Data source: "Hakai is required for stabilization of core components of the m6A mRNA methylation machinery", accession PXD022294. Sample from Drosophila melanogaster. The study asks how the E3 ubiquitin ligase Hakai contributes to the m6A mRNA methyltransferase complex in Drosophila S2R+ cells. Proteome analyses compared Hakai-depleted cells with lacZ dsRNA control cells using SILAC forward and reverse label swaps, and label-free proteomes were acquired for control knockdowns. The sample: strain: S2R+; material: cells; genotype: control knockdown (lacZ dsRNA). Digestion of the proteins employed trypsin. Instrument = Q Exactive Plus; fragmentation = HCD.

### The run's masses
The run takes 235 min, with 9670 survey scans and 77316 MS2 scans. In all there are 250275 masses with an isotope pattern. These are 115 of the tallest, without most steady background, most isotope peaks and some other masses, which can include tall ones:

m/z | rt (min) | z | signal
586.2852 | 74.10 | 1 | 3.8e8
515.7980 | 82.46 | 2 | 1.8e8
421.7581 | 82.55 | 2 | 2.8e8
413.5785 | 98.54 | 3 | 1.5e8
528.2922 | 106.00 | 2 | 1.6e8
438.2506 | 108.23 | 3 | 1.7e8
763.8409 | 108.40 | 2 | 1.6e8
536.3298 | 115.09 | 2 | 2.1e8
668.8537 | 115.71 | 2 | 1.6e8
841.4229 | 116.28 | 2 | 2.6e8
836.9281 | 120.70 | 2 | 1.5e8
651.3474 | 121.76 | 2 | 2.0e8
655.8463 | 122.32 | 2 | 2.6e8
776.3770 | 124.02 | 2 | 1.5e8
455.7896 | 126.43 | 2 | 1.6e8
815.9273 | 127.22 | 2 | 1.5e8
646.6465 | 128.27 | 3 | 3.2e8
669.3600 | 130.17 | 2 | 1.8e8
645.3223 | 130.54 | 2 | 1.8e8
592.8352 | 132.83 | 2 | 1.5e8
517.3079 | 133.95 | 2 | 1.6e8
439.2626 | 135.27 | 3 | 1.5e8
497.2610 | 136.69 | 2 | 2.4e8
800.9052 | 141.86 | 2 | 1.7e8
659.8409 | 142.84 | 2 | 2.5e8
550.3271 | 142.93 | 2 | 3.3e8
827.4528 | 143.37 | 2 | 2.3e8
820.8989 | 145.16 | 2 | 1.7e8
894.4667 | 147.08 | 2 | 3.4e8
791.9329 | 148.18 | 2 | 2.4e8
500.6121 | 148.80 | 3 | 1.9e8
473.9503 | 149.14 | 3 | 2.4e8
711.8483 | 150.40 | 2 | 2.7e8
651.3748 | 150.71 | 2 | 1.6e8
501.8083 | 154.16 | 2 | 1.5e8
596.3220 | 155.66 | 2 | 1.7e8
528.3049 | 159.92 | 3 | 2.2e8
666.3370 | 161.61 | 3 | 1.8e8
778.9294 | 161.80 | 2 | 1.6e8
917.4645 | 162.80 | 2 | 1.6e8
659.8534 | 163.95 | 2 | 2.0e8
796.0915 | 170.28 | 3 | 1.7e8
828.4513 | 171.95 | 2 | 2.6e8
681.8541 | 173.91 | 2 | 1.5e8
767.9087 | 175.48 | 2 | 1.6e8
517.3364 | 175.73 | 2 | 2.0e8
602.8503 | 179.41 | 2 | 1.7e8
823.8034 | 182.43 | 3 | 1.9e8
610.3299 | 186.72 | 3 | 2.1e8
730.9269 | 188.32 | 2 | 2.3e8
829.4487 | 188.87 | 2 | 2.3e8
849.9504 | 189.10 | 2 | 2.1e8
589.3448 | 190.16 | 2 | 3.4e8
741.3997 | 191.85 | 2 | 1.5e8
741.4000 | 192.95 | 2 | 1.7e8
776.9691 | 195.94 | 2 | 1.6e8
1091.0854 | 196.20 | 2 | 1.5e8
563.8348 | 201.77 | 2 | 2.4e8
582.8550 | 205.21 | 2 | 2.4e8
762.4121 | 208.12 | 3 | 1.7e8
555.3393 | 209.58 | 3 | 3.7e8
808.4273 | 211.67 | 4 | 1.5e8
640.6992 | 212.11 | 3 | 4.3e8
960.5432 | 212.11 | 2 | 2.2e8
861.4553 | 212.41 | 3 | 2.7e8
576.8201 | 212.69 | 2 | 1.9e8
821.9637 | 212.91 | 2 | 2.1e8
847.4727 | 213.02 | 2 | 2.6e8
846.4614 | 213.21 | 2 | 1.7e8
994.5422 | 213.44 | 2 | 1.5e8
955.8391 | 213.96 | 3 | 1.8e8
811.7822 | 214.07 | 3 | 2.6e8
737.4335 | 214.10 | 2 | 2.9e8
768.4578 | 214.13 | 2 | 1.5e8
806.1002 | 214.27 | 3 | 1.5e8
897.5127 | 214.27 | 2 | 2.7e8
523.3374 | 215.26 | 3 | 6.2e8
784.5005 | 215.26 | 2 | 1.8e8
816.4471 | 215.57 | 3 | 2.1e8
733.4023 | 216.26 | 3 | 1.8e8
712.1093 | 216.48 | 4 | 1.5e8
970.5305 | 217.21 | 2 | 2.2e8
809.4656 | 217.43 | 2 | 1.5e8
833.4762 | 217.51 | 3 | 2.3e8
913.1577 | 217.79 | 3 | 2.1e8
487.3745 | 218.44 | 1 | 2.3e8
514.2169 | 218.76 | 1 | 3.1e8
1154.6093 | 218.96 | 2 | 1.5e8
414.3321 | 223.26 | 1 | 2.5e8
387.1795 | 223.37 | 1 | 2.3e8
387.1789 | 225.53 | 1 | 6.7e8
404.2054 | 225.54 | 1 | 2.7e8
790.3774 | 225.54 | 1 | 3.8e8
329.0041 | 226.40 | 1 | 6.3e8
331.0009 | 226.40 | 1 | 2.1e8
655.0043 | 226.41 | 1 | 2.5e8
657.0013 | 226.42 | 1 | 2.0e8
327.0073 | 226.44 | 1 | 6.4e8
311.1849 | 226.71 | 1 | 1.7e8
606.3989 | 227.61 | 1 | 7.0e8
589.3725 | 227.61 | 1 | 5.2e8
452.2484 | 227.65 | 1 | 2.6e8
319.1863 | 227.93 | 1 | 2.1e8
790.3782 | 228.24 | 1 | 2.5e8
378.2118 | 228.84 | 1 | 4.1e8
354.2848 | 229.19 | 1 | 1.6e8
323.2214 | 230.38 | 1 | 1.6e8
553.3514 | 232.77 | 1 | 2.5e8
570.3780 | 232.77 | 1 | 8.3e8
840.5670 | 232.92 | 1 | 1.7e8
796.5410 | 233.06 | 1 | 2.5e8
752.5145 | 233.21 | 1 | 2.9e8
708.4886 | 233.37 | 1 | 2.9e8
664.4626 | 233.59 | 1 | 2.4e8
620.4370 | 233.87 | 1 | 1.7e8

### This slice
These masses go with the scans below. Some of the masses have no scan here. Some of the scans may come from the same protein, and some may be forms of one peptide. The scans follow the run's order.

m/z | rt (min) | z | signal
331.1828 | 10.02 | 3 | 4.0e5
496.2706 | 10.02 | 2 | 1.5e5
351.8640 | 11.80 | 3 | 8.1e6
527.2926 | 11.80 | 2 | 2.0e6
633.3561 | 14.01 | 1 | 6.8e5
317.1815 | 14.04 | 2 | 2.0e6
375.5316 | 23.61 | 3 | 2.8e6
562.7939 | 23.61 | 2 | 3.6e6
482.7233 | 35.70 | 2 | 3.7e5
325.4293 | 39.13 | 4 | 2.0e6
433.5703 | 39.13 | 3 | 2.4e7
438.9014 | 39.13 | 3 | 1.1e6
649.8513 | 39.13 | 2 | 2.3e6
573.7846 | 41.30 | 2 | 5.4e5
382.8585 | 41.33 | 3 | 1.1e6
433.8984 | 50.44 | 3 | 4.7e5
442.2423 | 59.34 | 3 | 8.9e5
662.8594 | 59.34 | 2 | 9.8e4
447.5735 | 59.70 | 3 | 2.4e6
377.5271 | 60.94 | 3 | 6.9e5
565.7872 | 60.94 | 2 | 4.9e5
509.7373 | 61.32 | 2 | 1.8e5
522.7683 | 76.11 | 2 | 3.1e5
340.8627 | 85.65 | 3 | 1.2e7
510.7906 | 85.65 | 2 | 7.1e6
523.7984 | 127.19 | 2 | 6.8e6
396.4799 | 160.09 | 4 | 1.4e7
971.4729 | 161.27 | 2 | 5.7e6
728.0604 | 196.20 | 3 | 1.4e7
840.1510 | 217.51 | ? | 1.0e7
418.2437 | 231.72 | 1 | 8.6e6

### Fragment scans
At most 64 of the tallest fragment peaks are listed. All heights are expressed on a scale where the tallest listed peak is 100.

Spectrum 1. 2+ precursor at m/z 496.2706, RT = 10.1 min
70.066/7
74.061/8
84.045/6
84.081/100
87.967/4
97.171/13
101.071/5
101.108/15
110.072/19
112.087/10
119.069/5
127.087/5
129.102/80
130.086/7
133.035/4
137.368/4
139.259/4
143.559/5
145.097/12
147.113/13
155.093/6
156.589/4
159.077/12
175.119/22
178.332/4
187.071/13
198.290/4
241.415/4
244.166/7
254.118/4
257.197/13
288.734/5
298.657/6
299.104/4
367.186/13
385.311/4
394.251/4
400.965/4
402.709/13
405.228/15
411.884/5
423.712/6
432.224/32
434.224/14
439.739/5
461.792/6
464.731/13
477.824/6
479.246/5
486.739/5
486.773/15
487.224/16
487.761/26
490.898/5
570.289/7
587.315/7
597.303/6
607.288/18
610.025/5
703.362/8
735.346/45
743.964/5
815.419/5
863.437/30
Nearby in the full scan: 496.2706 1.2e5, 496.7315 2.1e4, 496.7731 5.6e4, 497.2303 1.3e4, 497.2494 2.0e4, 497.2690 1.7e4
Best hit: KKQSDVMR (prob. 0.99)
Protein: Large ribosomal subunit protein eL15 (RpL15, O17445)
Peak identities: imm K-NH3 84.08 | y6 735.35 | y7^2 432.22 | y7 863.44 | parent-NH3^2 487.76 | y1 175.12 | y5 607.29 | a1 101.11 | y3 405.23 | b2 257.20 | imm R-NH3 112.09 | b5 587.32 | b5-NH3 570.29 | imm Q-NH3 84.05 | y7-NH3^2 423.71 | imm Q 101.07

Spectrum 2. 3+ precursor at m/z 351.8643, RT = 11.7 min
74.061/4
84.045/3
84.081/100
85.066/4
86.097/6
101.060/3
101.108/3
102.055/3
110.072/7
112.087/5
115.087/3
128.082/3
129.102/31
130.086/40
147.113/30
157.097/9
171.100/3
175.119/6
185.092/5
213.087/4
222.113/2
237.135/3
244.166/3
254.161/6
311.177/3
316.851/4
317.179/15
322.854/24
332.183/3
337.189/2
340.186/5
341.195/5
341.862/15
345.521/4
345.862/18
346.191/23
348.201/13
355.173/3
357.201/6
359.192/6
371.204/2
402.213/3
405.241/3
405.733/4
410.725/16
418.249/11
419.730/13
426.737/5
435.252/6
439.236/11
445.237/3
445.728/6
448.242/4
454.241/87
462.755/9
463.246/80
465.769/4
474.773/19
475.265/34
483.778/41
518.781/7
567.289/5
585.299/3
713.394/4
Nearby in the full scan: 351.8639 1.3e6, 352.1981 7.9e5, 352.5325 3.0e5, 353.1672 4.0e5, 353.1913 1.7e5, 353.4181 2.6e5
Best hit: SPRPTRPDK (prob. 0.99)
Protein: Large ribosomal subunit protein eL15 (RpL15, O17445)
Peak identities: imm K-NH3 84.08 | b8^2 454.24 | y8^2 483.78 | y1-NH3 130.09 | y8-NH3^2 475.27 | y1-H2O 129.10 | y1 147.11 | y8^3 322.85 | parent-NH3^3 346.19 | y8-H2O^2 474.77 | parent-H2O^3 345.86 | b6^2 348.20 | a2 157.10 | PR internal 254.16 | y7^2 435.25 | b8-NH3^2 445.73 | y6^2 357.20 | y3 359.19 | y7-NH3^2 426.74 | b2 185.09 | PTRPD internal 567.29 | b3 341.20 | imm R-NH3 112.09 | PD internal 213.09 | y1^2 74.06 | y6 713.39 | b8-H2O^2 445.24 | imm K 101.11 | b3^2 171.10

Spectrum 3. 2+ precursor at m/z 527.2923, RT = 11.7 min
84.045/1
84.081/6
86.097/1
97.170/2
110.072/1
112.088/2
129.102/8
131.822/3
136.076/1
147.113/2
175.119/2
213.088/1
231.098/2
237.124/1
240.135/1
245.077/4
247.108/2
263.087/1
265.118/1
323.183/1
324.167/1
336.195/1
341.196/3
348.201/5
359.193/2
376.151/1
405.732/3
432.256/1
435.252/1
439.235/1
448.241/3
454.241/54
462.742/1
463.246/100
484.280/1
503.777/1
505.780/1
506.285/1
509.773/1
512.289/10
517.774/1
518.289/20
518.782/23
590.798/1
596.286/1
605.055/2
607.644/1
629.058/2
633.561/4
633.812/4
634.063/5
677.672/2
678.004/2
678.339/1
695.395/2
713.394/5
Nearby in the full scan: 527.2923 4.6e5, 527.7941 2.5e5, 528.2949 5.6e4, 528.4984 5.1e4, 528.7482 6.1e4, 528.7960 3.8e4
Same neutral mass as scan 2, in a different charge state and at about the same time. Shared peaks include that scan's b3, b6^2, b8^2, y1, y3, y6 and y7^2.
Best hit: SPRPTRPDK (prob. 0.85)
Protein: Large ribosomal subunit protein eL15 (RpL15, O17445)
Peak identities: b8^2 454.24 | parent-NH3^2 518.78 | parent-H2O^2 518.29 | y1-H2O 129.10 | imm K-NH3 84.08 | y6 713.39 | b6^2 348.20 | b3 341.20 | y1 147.11 | y3 359.19 | b6 695.40 | imm R-NH3 112.09 | y7^2 435.25 | b3-NH3 324.17 | b3-H2O 323.18

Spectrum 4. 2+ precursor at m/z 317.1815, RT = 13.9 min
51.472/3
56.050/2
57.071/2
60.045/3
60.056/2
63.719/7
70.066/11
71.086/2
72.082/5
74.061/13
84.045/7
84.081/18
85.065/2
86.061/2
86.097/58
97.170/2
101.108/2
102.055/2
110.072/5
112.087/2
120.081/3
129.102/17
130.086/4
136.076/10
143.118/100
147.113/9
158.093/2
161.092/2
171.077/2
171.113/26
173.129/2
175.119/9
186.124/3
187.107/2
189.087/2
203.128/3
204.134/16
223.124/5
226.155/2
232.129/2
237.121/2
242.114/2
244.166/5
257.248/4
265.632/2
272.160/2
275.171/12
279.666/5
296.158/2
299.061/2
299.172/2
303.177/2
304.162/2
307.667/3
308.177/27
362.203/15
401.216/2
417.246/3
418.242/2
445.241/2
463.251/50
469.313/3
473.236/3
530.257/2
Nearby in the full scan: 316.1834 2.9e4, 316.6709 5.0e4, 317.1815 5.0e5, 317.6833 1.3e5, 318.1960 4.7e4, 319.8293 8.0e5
Best hit: GLTSAGK (prob. 0.98)
Protein: Large ribosomal subunit protein eL15 (RpL15, O17445)
Peak identities: a2 143.12 | imm L/I 86.10 | y5 463.25 | parent-H2O^2 308.18 | b2 171.11 | imm K-NH3 84.08 | y1-H2O 129.10 | y2 204.13 | y4 362.20 | imm T 74.06 | y3 275.17 | y1 147.11 | y6-H2O^2 279.67 | y5-H2O^2 223.12 | a3 244.17 | y1-NH3 130.09 | imm S 60.05 | y2-H2O 186.12 | TS-H2O internal 171.08 | y5-H2O 445.24 | TS internal 189.09 | b3 272.16 | TS-CO internal 161.09 | y5^2 232.13 | imm K 101.11 | y2-NH3 187.11

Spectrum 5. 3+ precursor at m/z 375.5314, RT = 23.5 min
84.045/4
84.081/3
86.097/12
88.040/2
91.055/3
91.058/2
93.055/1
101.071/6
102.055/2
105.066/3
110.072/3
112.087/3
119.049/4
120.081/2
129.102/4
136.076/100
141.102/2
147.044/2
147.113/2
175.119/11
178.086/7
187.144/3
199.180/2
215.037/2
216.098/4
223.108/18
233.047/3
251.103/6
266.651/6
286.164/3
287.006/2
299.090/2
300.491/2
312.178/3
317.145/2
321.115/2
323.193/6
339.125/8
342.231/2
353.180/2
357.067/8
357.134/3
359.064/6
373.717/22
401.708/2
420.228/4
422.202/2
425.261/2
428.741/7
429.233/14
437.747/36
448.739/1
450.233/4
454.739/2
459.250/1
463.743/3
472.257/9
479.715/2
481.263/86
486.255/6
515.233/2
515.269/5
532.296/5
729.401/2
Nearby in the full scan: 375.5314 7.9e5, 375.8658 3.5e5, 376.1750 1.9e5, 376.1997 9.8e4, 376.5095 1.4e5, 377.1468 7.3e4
Best hit: YSQTIGGSRR (prob. 0.99)
Protein: Large ribosomal subunit protein eL15 (RpL15, O17445)
Peak identities: imm Y 136.08 | y9^2 481.26 | y8^2 437.75 | y7^2 373.72 | a2 223.11 | y8-NH3^2 429.23 | imm L/I 86.10 | y1 175.12 | y9-H2O^2 472.26 | y8-H2O^2 428.74 | y6^2 323.19 | imm Q 101.07 | b2 251.10 | y5^2 266.65 | y5 532.30 | y5-NH3 515.27 | SQ internal 216.10 | imm Q-NH3 84.05 | imm R-NH3 112.09 | y7-NH3 729.40 | SQT internal 317.15

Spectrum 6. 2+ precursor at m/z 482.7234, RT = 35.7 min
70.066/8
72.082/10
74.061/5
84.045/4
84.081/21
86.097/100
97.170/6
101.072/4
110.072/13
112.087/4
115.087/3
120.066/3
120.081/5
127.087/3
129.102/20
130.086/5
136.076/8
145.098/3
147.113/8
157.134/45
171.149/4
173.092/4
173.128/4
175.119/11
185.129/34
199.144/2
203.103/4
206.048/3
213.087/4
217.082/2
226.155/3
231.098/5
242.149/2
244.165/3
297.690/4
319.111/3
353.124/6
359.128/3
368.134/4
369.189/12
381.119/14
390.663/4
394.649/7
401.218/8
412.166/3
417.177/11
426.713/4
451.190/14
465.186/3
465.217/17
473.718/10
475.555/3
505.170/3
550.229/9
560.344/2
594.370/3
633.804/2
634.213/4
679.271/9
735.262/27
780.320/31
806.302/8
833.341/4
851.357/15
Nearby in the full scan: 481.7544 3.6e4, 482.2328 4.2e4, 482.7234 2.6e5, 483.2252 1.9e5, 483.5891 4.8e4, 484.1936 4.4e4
Best hit: LAAEM(ox)EER (prob. 0.85)
Protein: Uncharacterized protein, isoform A (Dmel\CG9018, Q9W039)
Peak identities: imm L/I 86.10 | a2 157.13 | b2 185.13 | y6 780.32 | y7 851.36 | y1 175.12 | y7-H2O^2 417.18 | parent-H2O^2 473.72 | y6^2 390.66 | y7-H2O 833.34 | imm E-H2O 84.05 | imm R-NH3 112.09

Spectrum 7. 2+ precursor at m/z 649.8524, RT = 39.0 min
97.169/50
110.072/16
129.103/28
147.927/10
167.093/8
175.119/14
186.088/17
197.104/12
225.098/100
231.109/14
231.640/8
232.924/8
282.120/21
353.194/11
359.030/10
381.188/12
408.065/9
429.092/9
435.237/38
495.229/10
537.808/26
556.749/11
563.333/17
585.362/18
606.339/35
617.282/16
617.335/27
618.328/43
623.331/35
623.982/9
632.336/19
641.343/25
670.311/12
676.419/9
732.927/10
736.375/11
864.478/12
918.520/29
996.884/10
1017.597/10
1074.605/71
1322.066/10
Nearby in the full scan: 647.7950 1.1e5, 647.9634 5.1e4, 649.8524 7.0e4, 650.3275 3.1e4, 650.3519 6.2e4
Best hit: SHGVNQLKPYR (prob. 0.99)
Protein: Large ribosomal subunit protein eL15 (RpL15, O17445)
Peak identities: b2 225.10 | y9 1074.61 | y3 435.24 | y10^2 606.34 | y7 918.52 | y9^2 537.81 | parent-NH3^2 641.34 | b3 282.12 | y4 563.33 | imm H 110.07 | y1 175.12 | b4 381.19 | b8 864.48 | a2 197.10 | a4 353.19 | b7 736.38 | y8 1017.60 | b5 495.23 | y5 676.42

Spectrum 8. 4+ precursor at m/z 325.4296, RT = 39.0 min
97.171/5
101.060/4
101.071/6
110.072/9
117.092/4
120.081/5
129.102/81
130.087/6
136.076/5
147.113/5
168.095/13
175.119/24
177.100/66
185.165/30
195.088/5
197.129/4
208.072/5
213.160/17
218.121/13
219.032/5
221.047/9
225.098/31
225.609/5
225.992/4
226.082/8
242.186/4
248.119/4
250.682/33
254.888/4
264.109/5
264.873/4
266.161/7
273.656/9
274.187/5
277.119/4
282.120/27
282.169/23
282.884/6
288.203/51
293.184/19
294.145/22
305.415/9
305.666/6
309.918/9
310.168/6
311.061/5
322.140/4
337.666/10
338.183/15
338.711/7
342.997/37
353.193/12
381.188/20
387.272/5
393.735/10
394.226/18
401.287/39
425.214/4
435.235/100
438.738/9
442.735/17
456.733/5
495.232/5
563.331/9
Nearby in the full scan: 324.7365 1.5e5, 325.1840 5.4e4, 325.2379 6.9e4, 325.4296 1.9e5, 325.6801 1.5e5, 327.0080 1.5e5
Same neutral mass as scan 7, at another charge and at about the same time. The peaks in common include that scan's b2, b3, b4, b5, y1, y3 and y4.
Best hit: SHGVNQLKPYR (prob. 0.99)
Protein: Large ribosomal subunit protein eL15 (RpL15, O17445)
Peak identities: y3 435.24 | b2 225.10 | b3 282.12 | y1 175.12 | y4^2 282.17 | b4 381.19 | y6-NH3^2 394.23 | y2 338.18 | y3^2 218.12 | a4 353.19 | y4-NH3^2 273.66 | y4 563.33 | imm H 110.07 | y5^2 338.71 | imm Q 101.07 | b5 495.23 | imm Y 136.08 | b3-H2O 264.11 | b5^2 248.12

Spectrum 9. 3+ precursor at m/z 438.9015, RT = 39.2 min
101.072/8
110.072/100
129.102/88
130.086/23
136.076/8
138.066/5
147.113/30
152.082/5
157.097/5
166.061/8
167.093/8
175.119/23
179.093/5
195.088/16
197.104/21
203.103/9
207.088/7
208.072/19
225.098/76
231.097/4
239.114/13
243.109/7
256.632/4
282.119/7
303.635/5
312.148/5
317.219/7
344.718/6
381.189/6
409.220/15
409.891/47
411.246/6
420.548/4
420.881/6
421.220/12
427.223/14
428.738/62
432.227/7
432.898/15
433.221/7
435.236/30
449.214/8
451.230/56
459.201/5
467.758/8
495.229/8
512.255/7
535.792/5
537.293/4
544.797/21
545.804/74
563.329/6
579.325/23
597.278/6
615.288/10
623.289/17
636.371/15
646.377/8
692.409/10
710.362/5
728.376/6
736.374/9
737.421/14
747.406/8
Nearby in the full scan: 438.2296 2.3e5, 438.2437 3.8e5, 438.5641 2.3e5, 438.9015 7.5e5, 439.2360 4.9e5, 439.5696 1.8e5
Relative to scan 7, the neutral mass is about 15.99 Da heavier. Shared peaks include that scan's b2, b3, b4, b5, b7 and y1. Moved by the same mass, divided by the ion's charge: scan 7's y3 to 451.23, y4 to 579.33, y5 to 692.41, y9^2 to 545.80.
Best hit: SHGVNQLKP(ox)YR (prob. 0.75)
Protein: Large ribosomal subunit protein eL15 (RpL15, O17445), if the peptide is right
Peak identities: imm H 110.07 | GV-CO internal 129.10 | b2 225.10 | y9^2 545.80 | y3 451.23 | y10^3 409.89 | y1 175.12 | y4 579.33 | a2 197.10 | b6 623.29 | HG internal 195.09 | parent-H2O^3 432.90 | b5-H2O^2 239.11 | y5 692.41 | b7 736.37 | HG-CO internal 167.09 | imm Q 101.07 | y7^2 467.76 | imm Y 136.08 | b5 495.23 | NQ internal 243.11 | y3-H2O 433.22 | b2-H2O 207.09 | b3 282.12 | b4 381.19 | GV internal 157.10 | b6^2 312.15 | b6-NH3^2 303.64 | y9-NH3^2 537.29

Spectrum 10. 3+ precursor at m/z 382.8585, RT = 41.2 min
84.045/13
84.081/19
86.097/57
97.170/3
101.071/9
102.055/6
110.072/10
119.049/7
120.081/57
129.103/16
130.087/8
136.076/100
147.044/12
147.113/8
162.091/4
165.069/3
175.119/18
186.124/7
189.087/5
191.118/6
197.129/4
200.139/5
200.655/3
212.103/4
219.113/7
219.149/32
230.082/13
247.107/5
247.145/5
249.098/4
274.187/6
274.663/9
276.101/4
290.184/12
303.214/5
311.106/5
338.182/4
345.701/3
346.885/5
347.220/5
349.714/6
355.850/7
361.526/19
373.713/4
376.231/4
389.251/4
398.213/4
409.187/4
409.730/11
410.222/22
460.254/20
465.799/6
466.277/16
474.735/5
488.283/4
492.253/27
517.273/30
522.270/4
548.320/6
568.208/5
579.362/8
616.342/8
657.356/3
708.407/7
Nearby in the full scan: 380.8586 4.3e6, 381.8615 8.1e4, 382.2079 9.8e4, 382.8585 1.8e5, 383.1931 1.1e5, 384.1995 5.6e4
Best hit: YM(ox)QELYRK (prob. 0.99)
Protein: Large ribosomal subunit protein eL15 (RpL15, O17445)
Peak identities: imm Y 136.08 | imm L/I 86.10 | y7^2 492.25 | y6-NH3^2 410.22 | y7-CH4SO^2 460.25 | parent-CH4SO^3 361.53 | imm K-NH3 84.08 | y3 466.28 | y1-H2O 129.10 | imm E-H2O 84.05 | y4^2 290.18 | y6-H2O^2 409.73 | imm Q 101.07 | y1-NH3 130.09 | y1 147.11 | y4 579.36 | y5 708.41 | imm E 102.06 | b2 311.11 | y2 303.21 | b4 568.21 | b2-CH4SO 247.11 | y5-H2O^2 345.70

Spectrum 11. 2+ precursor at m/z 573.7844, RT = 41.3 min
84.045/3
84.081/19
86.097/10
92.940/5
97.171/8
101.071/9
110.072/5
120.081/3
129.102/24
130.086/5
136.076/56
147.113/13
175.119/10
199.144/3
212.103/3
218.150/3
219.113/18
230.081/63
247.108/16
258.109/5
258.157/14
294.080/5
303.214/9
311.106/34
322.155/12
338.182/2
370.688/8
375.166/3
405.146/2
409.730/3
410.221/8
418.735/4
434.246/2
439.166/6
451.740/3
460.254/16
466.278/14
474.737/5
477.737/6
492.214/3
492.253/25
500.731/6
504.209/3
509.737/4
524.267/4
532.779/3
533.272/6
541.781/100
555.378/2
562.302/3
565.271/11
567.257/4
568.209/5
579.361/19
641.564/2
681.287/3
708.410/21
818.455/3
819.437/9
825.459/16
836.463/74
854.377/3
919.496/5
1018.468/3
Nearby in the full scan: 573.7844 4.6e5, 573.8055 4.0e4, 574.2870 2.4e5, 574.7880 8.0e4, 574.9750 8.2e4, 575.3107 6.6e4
Same neutral mass as scan 10, at another charge and at about the same time. The peaks in common include that scan's b2, b4, y1, y2, y3, y4, y5 and y7^2.
Best hit: YM(ox)QELYRK (prob. 0.99)
Protein: Large ribosomal subunit protein eL15 (RpL15, O17445)
Peak identities: y6 836.46 | imm Y 136.08 | b2 311.11 | y7^2 492.25 | y1-H2O 129.10 | y5 708.41 | y4 579.36 | imm K-NH3 84.08 | y7-CH4SO^2 460.25 | b2-CH4SO 247.11 | y3 466.28 | y1 147.11 | parent-NH3^2 565.27 | imm L/I 86.10 | y2 303.21 | imm Q 101.07 | y6-NH3 819.44 | y6-NH3^2 410.22 | b7^2 500.73 | b3 439.17 | y1-NH3 130.09 | y7-CH4SO 919.50 | b4 568.21 | QE internal 258.11 | y6^2 418.74 | b7-NH3^2 492.21 | y6-H2O^2 409.73 | imm E-H2O 84.05 | b4-CH4SO 504.21 | b5 681.29 | ELYR internal 562.30 | b3-CH4SO 375.17 | y6-H2O 818.46 | M(ox)QE internal 405.15

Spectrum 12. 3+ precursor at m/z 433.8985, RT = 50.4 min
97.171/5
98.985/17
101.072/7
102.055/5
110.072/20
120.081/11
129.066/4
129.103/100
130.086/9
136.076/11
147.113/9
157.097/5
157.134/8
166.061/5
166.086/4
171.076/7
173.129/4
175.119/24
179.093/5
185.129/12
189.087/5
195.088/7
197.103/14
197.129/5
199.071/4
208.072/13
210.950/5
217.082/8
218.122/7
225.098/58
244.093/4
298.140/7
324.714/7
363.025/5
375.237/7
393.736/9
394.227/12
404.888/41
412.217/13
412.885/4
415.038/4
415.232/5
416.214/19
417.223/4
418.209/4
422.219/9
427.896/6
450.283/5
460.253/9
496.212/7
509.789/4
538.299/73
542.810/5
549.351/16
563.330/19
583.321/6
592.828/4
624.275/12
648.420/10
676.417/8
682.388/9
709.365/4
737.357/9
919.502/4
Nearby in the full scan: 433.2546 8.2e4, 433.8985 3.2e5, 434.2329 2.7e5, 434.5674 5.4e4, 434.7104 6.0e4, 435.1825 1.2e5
Against scan 7, the neutral mass is about 0.98 Da heavier. The peaks in common include that scan's b2, y1, y4 and y5. Shifted by that mass, divided by the ion's charge: that scan's b5 to 496.21, b7 to 737.36, y7 to 919.50, y9^2 to 538.30.
Best hit: SHGVN(deam)QLKPYR (prob. 0.90); else SHGVNQ(deam)LKPYR (prob. 0.10)
The peaks do not settle the modification site.
Protein: Large ribosomal subunit protein eL15 (RpL15, O17445)
Peak identities (top candidate): y9^2 538.30 | b2 225.10 | y10^3 404.89 | y1 175.12 | imm H 110.07 | y4 563.33 | a2 197.10 | b6 624.28 | y6-NH3^2 394.23 | imm Y 136.08 | y7^2 460.25 | b7 737.36 | y5 676.42 | b5 496.21 | y3^2 218.12 | imm Q 101.07 | parent-H2O^3 427.90 | y8^2 509.79 | y3-H2O 417.22 | y3-NH3 418.21 | a7 709.37 | y7 919.50

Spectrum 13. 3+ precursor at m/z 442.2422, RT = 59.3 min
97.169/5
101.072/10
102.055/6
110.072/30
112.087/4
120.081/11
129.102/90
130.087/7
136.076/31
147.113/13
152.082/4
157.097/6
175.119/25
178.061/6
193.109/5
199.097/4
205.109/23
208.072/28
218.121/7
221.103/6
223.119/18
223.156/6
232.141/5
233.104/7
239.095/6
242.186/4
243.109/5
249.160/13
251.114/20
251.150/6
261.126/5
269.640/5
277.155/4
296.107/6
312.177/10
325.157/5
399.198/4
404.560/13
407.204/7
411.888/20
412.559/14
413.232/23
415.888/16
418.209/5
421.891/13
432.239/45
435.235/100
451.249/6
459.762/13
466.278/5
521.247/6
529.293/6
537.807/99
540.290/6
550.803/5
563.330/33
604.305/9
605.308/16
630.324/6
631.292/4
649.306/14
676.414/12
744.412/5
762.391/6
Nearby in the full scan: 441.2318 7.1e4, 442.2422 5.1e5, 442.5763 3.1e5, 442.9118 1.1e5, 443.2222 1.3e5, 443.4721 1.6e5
Compared with scan 7, the neutral mass is about 26.01 Da heavier. Shared peaks include scan 7's y1, y3, y4, y5 and y9^2. Shifted by that mass: scan 7's b2 to 251.11, b4 to 407.20, b5 to 521.25, b7 to 762.39.
Best hit: (+26)-SHGVNQLKPYR (prob. 0.85)
Protein: Large ribosomal subunit protein eL15 (RpL15, O17445)
Peak identities: y3 435.24 | y9^2 537.81 | GV-CO internal 129.10 | y4 563.33 | imm Y 136.08 | imm H 110.07 | y1 175.12 | b2 251.11 | a2 223.12 | b6 649.31 | y7^2 459.76 | y10^3 404.56 | y5 676.41 | imm Q 101.07 | b2-H2O 233.10 | b4 407.20 | y3^2 218.12 | GV internal 157.10 | y9-NH3^2 529.29 | b7 762.39 | y7-NH3^2 451.25 | b5 521.25 | NQ internal 243.11 | b5^2 261.13 | b6^2 325.16 | y3-NH3 418.21 | imm R-NH3 112.09 | GVNQ internal 399.20 | b6-H2O 631.29 | LK internal 242.19

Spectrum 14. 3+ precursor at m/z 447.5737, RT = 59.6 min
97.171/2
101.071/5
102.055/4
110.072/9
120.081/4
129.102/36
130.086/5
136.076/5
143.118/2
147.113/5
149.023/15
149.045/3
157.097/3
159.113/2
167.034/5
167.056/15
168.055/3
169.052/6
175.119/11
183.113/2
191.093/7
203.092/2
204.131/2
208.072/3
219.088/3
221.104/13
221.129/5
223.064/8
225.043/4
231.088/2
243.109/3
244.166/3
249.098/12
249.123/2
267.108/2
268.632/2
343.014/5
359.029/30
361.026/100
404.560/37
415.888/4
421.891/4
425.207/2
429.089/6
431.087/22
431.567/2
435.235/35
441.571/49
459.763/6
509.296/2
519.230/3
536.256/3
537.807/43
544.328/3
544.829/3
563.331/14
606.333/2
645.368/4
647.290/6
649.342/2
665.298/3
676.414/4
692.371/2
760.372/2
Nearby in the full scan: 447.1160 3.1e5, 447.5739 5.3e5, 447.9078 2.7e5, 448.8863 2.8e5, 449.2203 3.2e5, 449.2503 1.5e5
Compared with scan 7, the neutral mass is about 42.01 Da heavier. Shared peaks include that scan's y1, y3, y4, y5, y9^2 and y10^2. Moved by the same mass: scan 7's b2 to 267.11.
Best hit: (ac)-SHGVNQLKPYR (prob. 0.90)
Protein: Large ribosomal subunit protein eL15 (RpL15, O17445)
Peak identities: parent-H2O^3 441.57 | y9^2 537.81 | y10^3 404.56 | y3 435.24 | y4 563.33 | b2-H2O 249.10 | y1 175.12 | imm H 110.07 | b6-H2O 647.29 | y7^2 459.76 | imm Y 136.08 | imm Q 101.07 | y5 676.41 | a1 102.06 | b6 665.30 | b5-H2O 519.23 | b7-H2O 760.37 | y8^2 509.30 | b2 267.11 | y10^2 606.33

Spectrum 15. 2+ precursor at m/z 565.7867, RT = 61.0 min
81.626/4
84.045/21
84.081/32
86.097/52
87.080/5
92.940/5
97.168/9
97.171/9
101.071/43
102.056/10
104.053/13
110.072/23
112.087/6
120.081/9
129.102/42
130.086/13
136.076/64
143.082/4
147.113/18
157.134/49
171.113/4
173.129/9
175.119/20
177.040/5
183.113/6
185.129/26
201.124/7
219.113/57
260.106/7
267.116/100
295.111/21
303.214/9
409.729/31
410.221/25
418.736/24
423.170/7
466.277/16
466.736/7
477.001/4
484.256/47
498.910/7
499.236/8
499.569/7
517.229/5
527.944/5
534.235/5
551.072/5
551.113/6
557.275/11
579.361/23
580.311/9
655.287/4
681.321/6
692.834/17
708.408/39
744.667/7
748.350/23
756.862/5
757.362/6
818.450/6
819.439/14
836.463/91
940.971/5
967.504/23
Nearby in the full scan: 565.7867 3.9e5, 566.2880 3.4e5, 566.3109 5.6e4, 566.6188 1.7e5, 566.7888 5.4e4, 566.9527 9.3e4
Against scan 10, the neutral mass is about 15.99 Da lighter. The peaks in common include scan 10's y1, y2, y3, y4 and y5. Moved by the same mass, divided by the ion's charge: scan 10's b2 to 295.11, y7^2 to 484.26.
Best hit: YMQELYRK (prob. 0.99)
Protein: Large ribosomal subunit protein eL15 (RpL15, O17445)
Peak identities: a2 267.12 | y6 836.46 | imm Y 136.08 | imm L/I 86.10 | y7^2 484.26 | imm Q 101.07 | y1-H2O 129.10 | y5 708.41 | imm K-NH3 84.08 | y6-H2O^2 409.73 | y6-NH3^2 410.22 | y6^2 418.74 | y7 967.50 | y4 579.36 | imm E-H2O 84.05 | b2 295.11 | y1 147.11 | y3 466.28 | y6-NH3 819.44 | imm M 104.05 | y1-NH3 130.09 | parent-NH3^2 557.28 | imm E 102.06 | y2 303.21 | MQ internal 260.11 | b3 423.17 | imm R-NH3 112.09 | y6-H2O 818.45

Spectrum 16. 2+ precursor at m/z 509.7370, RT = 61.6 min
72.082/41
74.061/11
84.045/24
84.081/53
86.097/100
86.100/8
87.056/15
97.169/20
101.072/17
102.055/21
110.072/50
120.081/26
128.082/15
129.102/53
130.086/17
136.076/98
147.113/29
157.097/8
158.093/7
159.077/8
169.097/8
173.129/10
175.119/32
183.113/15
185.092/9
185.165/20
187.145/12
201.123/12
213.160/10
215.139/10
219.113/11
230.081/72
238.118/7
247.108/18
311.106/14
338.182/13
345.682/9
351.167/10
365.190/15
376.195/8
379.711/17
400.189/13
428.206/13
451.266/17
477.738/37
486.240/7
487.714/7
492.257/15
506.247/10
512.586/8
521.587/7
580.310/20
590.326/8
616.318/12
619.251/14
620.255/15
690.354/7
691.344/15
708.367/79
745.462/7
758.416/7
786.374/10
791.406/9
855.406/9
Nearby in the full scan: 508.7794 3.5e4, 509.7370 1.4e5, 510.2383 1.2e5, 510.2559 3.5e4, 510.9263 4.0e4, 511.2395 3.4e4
Compared with scan 10, the neutral mass is about 128.09 Da lighter. The peaks in common include that scan's b2. Moved by the same mass, divided by the ion's charge: that scan's y2 to 175.12 (y1 here), y3 to 338.18 (y2 here), y4 to 451.27 (y3 here), y5 to 580.31 (y4 here), y7^2 to 428.21 (y6^2 here).
Best hit: YM(ox)QELYR (prob. 0.99)
Protein: Large ribosomal subunit protein eL15 (RpL15, O17445)
Peak identities: imm L/I 86.10 | imm Y 136.08 | y5 708.37 | parent-CH4SO^2 477.74 | y1 175.12 | imm E-H2O 84.05 | imm E 102.06 | y4 580.31 | b2-CH4SO 247.11 | imm Q 101.07 | y3 451.27 | y5-NH3 691.34 | b2 311.11 | y6^2 428.21 | y2 338.18 | y5-H2O^2 345.68 | y6-CH4SO 791.41 | y6 855.41 | y1-NH3 158.09 | y5-H2O 690.35

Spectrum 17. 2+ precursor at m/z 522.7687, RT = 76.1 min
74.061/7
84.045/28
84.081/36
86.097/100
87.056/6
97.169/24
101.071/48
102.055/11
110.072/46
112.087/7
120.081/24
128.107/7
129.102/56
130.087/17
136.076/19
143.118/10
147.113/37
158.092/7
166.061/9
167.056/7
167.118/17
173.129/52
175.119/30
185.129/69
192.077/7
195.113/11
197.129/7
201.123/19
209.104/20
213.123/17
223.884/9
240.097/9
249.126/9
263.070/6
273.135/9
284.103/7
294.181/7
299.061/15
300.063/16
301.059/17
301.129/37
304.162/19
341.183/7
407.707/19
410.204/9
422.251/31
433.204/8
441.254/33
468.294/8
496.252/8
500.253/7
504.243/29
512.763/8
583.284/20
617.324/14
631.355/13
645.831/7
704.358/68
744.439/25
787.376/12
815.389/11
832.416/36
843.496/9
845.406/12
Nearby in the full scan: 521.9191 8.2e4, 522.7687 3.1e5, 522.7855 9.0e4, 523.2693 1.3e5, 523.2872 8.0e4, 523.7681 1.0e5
Best hit: (ac)-GLQSIAEER (prob. 0.75)
Protein: Large ribosomal subunit protein eL15 (RpL15, O17445), if the peptide is right
Peak identities: imm L/I 86.10 | a2 185.13 | y6 704.36 | imm Q 101.07 | y7 832.42 | y1 175.12 | y4 504.24 | imm E-H2O 84.05 | y2 304.16 | y7-H2O^2 407.71 | b2 213.12 | y5 617.32 | b2-H2O 195.11 | y7-NH3 815.39 | imm E 102.06 | b4-H2O 410.20 | y3 433.20 | y1-NH3 158.09 | imm R-NH3 112.09 | b3 341.18

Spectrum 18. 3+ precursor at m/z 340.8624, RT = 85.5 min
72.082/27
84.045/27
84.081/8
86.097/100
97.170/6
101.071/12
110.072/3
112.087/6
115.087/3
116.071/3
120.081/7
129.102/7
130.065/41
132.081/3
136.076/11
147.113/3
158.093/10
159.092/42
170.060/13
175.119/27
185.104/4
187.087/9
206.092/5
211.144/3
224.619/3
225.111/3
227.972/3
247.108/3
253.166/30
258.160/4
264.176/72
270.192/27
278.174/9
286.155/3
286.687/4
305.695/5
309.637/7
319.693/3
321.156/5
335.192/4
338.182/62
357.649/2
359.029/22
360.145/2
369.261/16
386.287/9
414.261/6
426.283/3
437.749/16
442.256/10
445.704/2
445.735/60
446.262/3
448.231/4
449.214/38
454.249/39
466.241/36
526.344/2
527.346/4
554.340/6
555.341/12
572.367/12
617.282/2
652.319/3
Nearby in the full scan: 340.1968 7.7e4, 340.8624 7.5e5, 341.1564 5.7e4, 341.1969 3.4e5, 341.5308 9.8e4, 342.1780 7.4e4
Best hit: IRVWQYR (prob. 0.99)
Protein: Large ribosomal subunit protein eL15 (RpL15, O17445)
Peak identities: imm L/I 86.10 | y2 338.18 | y6-NH3^2 445.74 | imm W 159.09 | y6^2 454.25 | y3-NH3 449.21 | y3 466.24 | b2-NH3 253.17 | y1 175.12 | b2 270.19 | imm Q-NH3 84.05 | imm V 72.08 | b3 369.26 | b4 555.34 | imm Q 101.07 | imm Y 136.08 | y1-NH3 158.09 | RVW internal 442.26 | b4^2 278.17 | imm R-NH3 112.09 | y2-NH3 321.16 | VW-CO internal 258.16 | a4 527.35 | y3-H2O 448.23 | y4 652.32 | y3-NH3^2 225.11 | VW internal 286.16

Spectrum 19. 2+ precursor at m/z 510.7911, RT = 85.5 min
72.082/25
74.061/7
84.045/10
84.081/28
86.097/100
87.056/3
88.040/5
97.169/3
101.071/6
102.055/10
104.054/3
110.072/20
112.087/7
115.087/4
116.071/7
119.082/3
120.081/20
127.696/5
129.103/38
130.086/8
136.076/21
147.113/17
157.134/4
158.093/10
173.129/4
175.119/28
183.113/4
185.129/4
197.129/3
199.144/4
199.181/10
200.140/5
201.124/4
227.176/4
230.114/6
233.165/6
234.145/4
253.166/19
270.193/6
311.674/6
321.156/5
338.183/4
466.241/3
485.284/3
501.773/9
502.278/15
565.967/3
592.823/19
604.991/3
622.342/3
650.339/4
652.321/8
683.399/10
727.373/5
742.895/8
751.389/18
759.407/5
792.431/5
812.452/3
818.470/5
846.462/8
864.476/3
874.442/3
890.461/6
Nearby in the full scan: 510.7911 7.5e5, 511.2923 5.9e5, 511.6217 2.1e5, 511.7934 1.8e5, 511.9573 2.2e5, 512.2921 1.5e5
Same neutral mass as scan 18, in a different charge state and at about the same time. The peaks in common include scan 18's b2, y1, y2, y3 and y4.
Best hit: IRVWQYR (prob. 0.98)
Protein: Large ribosomal subunit protein eL15 (RpL15, O17445)
Peak identities: imm L/I 86.10 | y1 175.12 | imm V 72.08 | imm Y 136.08 | b2-NH3 253.17 | y5 751.39 | parent-NH3^2 502.28 | imm Q-NH3 84.05 | y1-NH3 158.09 | b5 683.40 | y4 652.32 | b6 846.46 | imm R-NH3 112.09 | imm Q 101.07 | b2 270.19 | y6-NH3 890.46 | y2-NH3 321.16 | a6 818.47 | y2 338.18 | y3 466.24

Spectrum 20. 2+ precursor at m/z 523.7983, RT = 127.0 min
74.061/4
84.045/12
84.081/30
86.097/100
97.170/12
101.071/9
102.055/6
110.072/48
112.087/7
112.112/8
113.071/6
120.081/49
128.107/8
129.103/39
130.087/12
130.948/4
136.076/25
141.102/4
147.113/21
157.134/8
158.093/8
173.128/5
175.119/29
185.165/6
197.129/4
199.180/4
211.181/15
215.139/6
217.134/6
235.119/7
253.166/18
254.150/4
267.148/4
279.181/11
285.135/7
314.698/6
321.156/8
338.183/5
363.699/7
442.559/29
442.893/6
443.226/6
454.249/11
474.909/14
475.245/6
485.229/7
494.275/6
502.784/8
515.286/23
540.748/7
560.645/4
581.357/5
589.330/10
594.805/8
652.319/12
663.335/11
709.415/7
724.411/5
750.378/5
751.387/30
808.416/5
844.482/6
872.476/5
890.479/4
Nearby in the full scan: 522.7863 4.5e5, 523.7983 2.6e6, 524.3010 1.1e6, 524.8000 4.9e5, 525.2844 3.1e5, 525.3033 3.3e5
Against scan 19, this peptide measures about 26.01 Da heavier. Recurring here: that scan's y1, y2, y4 and y5. Shifted by that mass: that scan's b5 to 709.42, b6 to 872.48.
Best hit: (+26)-IRVWQYR (prob. 0.75)
Protein: Large ribosomal subunit protein eL15 (RpL15, O17445), if the peptide is right
Peak identities: imm L/I 86.10 | y5 751.39 | y1 175.12 | imm Y 136.08 | parent-NH3^2 515.29 | imm Q-NH3 84.05 | y4 652.32 | y6^2 454.25 | b2-NH3 279.18 | imm Q 101.07 | y2-NH3 321.16 | y1-NH3 158.09 | a1 112.11 | b5 709.42 | imm R-NH3 112.09 | a6 844.48 | y2 338.18 | b6 872.48 | b4 581.36

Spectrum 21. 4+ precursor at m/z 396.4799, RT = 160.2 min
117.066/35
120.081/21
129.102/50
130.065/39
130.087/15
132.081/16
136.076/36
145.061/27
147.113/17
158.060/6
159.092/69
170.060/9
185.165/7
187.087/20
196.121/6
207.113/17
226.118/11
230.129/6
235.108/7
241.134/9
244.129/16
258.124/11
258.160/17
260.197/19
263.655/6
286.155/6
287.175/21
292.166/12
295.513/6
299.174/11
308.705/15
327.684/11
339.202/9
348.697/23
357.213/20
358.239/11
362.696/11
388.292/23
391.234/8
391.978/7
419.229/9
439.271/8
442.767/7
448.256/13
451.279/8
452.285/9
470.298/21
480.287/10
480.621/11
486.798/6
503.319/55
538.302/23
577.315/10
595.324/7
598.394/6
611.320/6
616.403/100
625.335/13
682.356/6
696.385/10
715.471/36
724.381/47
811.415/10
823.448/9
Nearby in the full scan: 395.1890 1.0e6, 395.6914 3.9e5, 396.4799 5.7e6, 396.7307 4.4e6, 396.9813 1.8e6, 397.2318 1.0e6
Best hit: unidentified

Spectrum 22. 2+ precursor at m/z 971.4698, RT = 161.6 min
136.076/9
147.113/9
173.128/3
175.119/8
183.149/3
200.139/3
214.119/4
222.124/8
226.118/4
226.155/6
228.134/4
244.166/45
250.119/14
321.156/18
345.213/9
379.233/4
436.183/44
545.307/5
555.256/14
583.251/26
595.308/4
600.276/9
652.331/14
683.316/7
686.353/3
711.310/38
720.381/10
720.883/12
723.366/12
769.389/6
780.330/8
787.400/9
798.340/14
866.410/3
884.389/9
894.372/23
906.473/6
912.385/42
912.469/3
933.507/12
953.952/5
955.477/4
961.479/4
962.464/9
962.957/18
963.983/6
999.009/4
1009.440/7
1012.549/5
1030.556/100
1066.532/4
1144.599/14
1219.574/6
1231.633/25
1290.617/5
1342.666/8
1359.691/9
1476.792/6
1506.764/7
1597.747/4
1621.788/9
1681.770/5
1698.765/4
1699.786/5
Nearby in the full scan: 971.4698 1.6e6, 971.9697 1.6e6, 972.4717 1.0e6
Best hit: no confident match

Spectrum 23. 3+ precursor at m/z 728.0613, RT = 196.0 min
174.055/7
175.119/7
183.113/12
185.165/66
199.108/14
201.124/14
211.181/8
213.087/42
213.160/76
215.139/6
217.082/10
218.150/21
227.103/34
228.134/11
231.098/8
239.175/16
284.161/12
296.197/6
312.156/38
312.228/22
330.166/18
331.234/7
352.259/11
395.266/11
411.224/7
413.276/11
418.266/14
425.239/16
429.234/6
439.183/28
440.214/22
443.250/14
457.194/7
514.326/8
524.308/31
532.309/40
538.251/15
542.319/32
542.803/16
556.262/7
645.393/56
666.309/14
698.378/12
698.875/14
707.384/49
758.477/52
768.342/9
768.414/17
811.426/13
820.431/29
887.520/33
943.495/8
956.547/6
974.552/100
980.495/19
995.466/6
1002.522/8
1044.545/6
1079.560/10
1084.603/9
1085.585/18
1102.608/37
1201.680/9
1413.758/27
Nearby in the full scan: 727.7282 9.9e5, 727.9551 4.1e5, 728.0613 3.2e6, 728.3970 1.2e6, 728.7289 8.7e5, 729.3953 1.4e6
Best hit: no peptide assigned
Several fragments fit a peptide of similar m/z: VIVTEPEPDVQSELLNSLAK [z=3] - b2 213.16 | y2 218.15 | b3 312.23 | y3 331.23 | b4 413.28 | y4 418.27 | y5 532.31 | b5 542.32 | y6 645.39 | y7 758.48 | b7 768.41 | y8 887.52 | y9 974.55 | b9 980.50 | b10 1079.56 | y10 1102.61 | y11 1201.68 | y13 1413.76

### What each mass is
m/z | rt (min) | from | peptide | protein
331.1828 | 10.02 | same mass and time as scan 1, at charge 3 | KKQSDVMR | RpL15
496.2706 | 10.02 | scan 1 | KKQSDVMR | RpL15
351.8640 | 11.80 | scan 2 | SPRPTRPDK | RpL15
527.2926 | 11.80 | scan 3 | SPRPTRPDK | RpL15
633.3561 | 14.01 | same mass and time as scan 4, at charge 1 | GLTSAGK | RpL15
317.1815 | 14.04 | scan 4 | GLTSAGK | RpL15
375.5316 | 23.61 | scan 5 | YSQTIGGSRR | RpL15
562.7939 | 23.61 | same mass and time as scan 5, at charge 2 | YSQTIGGSRR | RpL15
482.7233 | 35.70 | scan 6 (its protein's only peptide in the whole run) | LAAEM(ox)EER | Uncharacterized protein, isoform A (Q9W039) (rests on one peptide)
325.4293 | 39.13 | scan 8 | SHGVNQLKPYR | RpL15
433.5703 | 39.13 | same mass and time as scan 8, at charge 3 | SHGVNQLKPYR | RpL15
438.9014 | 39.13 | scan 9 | SHGVNQLKP(ox)YR (uncertain) | RpL15, if the peptide is right
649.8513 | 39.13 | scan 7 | SHGVNQLKPYR | RpL15
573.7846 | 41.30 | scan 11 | YM(ox)QELYRK | RpL15
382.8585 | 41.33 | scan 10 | YM(ox)QELYRK | RpL15
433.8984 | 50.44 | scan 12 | SHGVN(deam)QLKPYR (site uncertain) | RpL15
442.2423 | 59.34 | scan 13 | (+26)-SHGVNQLKPYR | RpL15
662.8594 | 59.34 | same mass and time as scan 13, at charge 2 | (+26)-SHGVNQLKPYR | RpL15
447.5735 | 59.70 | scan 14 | (ac)-SHGVNQLKPYR | RpL15
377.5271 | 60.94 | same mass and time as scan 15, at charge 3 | YMQELYRK | RpL15
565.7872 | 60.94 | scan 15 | YMQELYRK | RpL15
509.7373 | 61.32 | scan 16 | YM(ox)QELYR | RpL15
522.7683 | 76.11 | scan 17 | (ac)-GLQSIAEER (uncertain) | RpL15, if the peptide is right
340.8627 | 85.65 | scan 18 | IRVWQYR | RpL15
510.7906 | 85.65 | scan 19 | IRVWQYR | RpL15
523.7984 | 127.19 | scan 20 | (+26)-IRVWQYR (uncertain) | RpL15, if the peptide is right
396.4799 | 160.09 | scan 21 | unlabelled | -
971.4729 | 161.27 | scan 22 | unlabelled | -
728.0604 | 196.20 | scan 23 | unlabelled | -
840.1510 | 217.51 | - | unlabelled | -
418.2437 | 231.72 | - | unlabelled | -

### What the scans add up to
- Scans 1, 2, 3, 4, 5, 7, 8, 10, 11, 12, 13, 14, 15, 16, 18 and 19: 8 peptides of Large ribosomal subunit protein eL15 (RpL15, O17445). These scans cover residues 6-20, 25-31, 39-47, 86-96, 163-169 and 180-189 of its 204 residues. Scans 9, 17 and 20 may belong here too.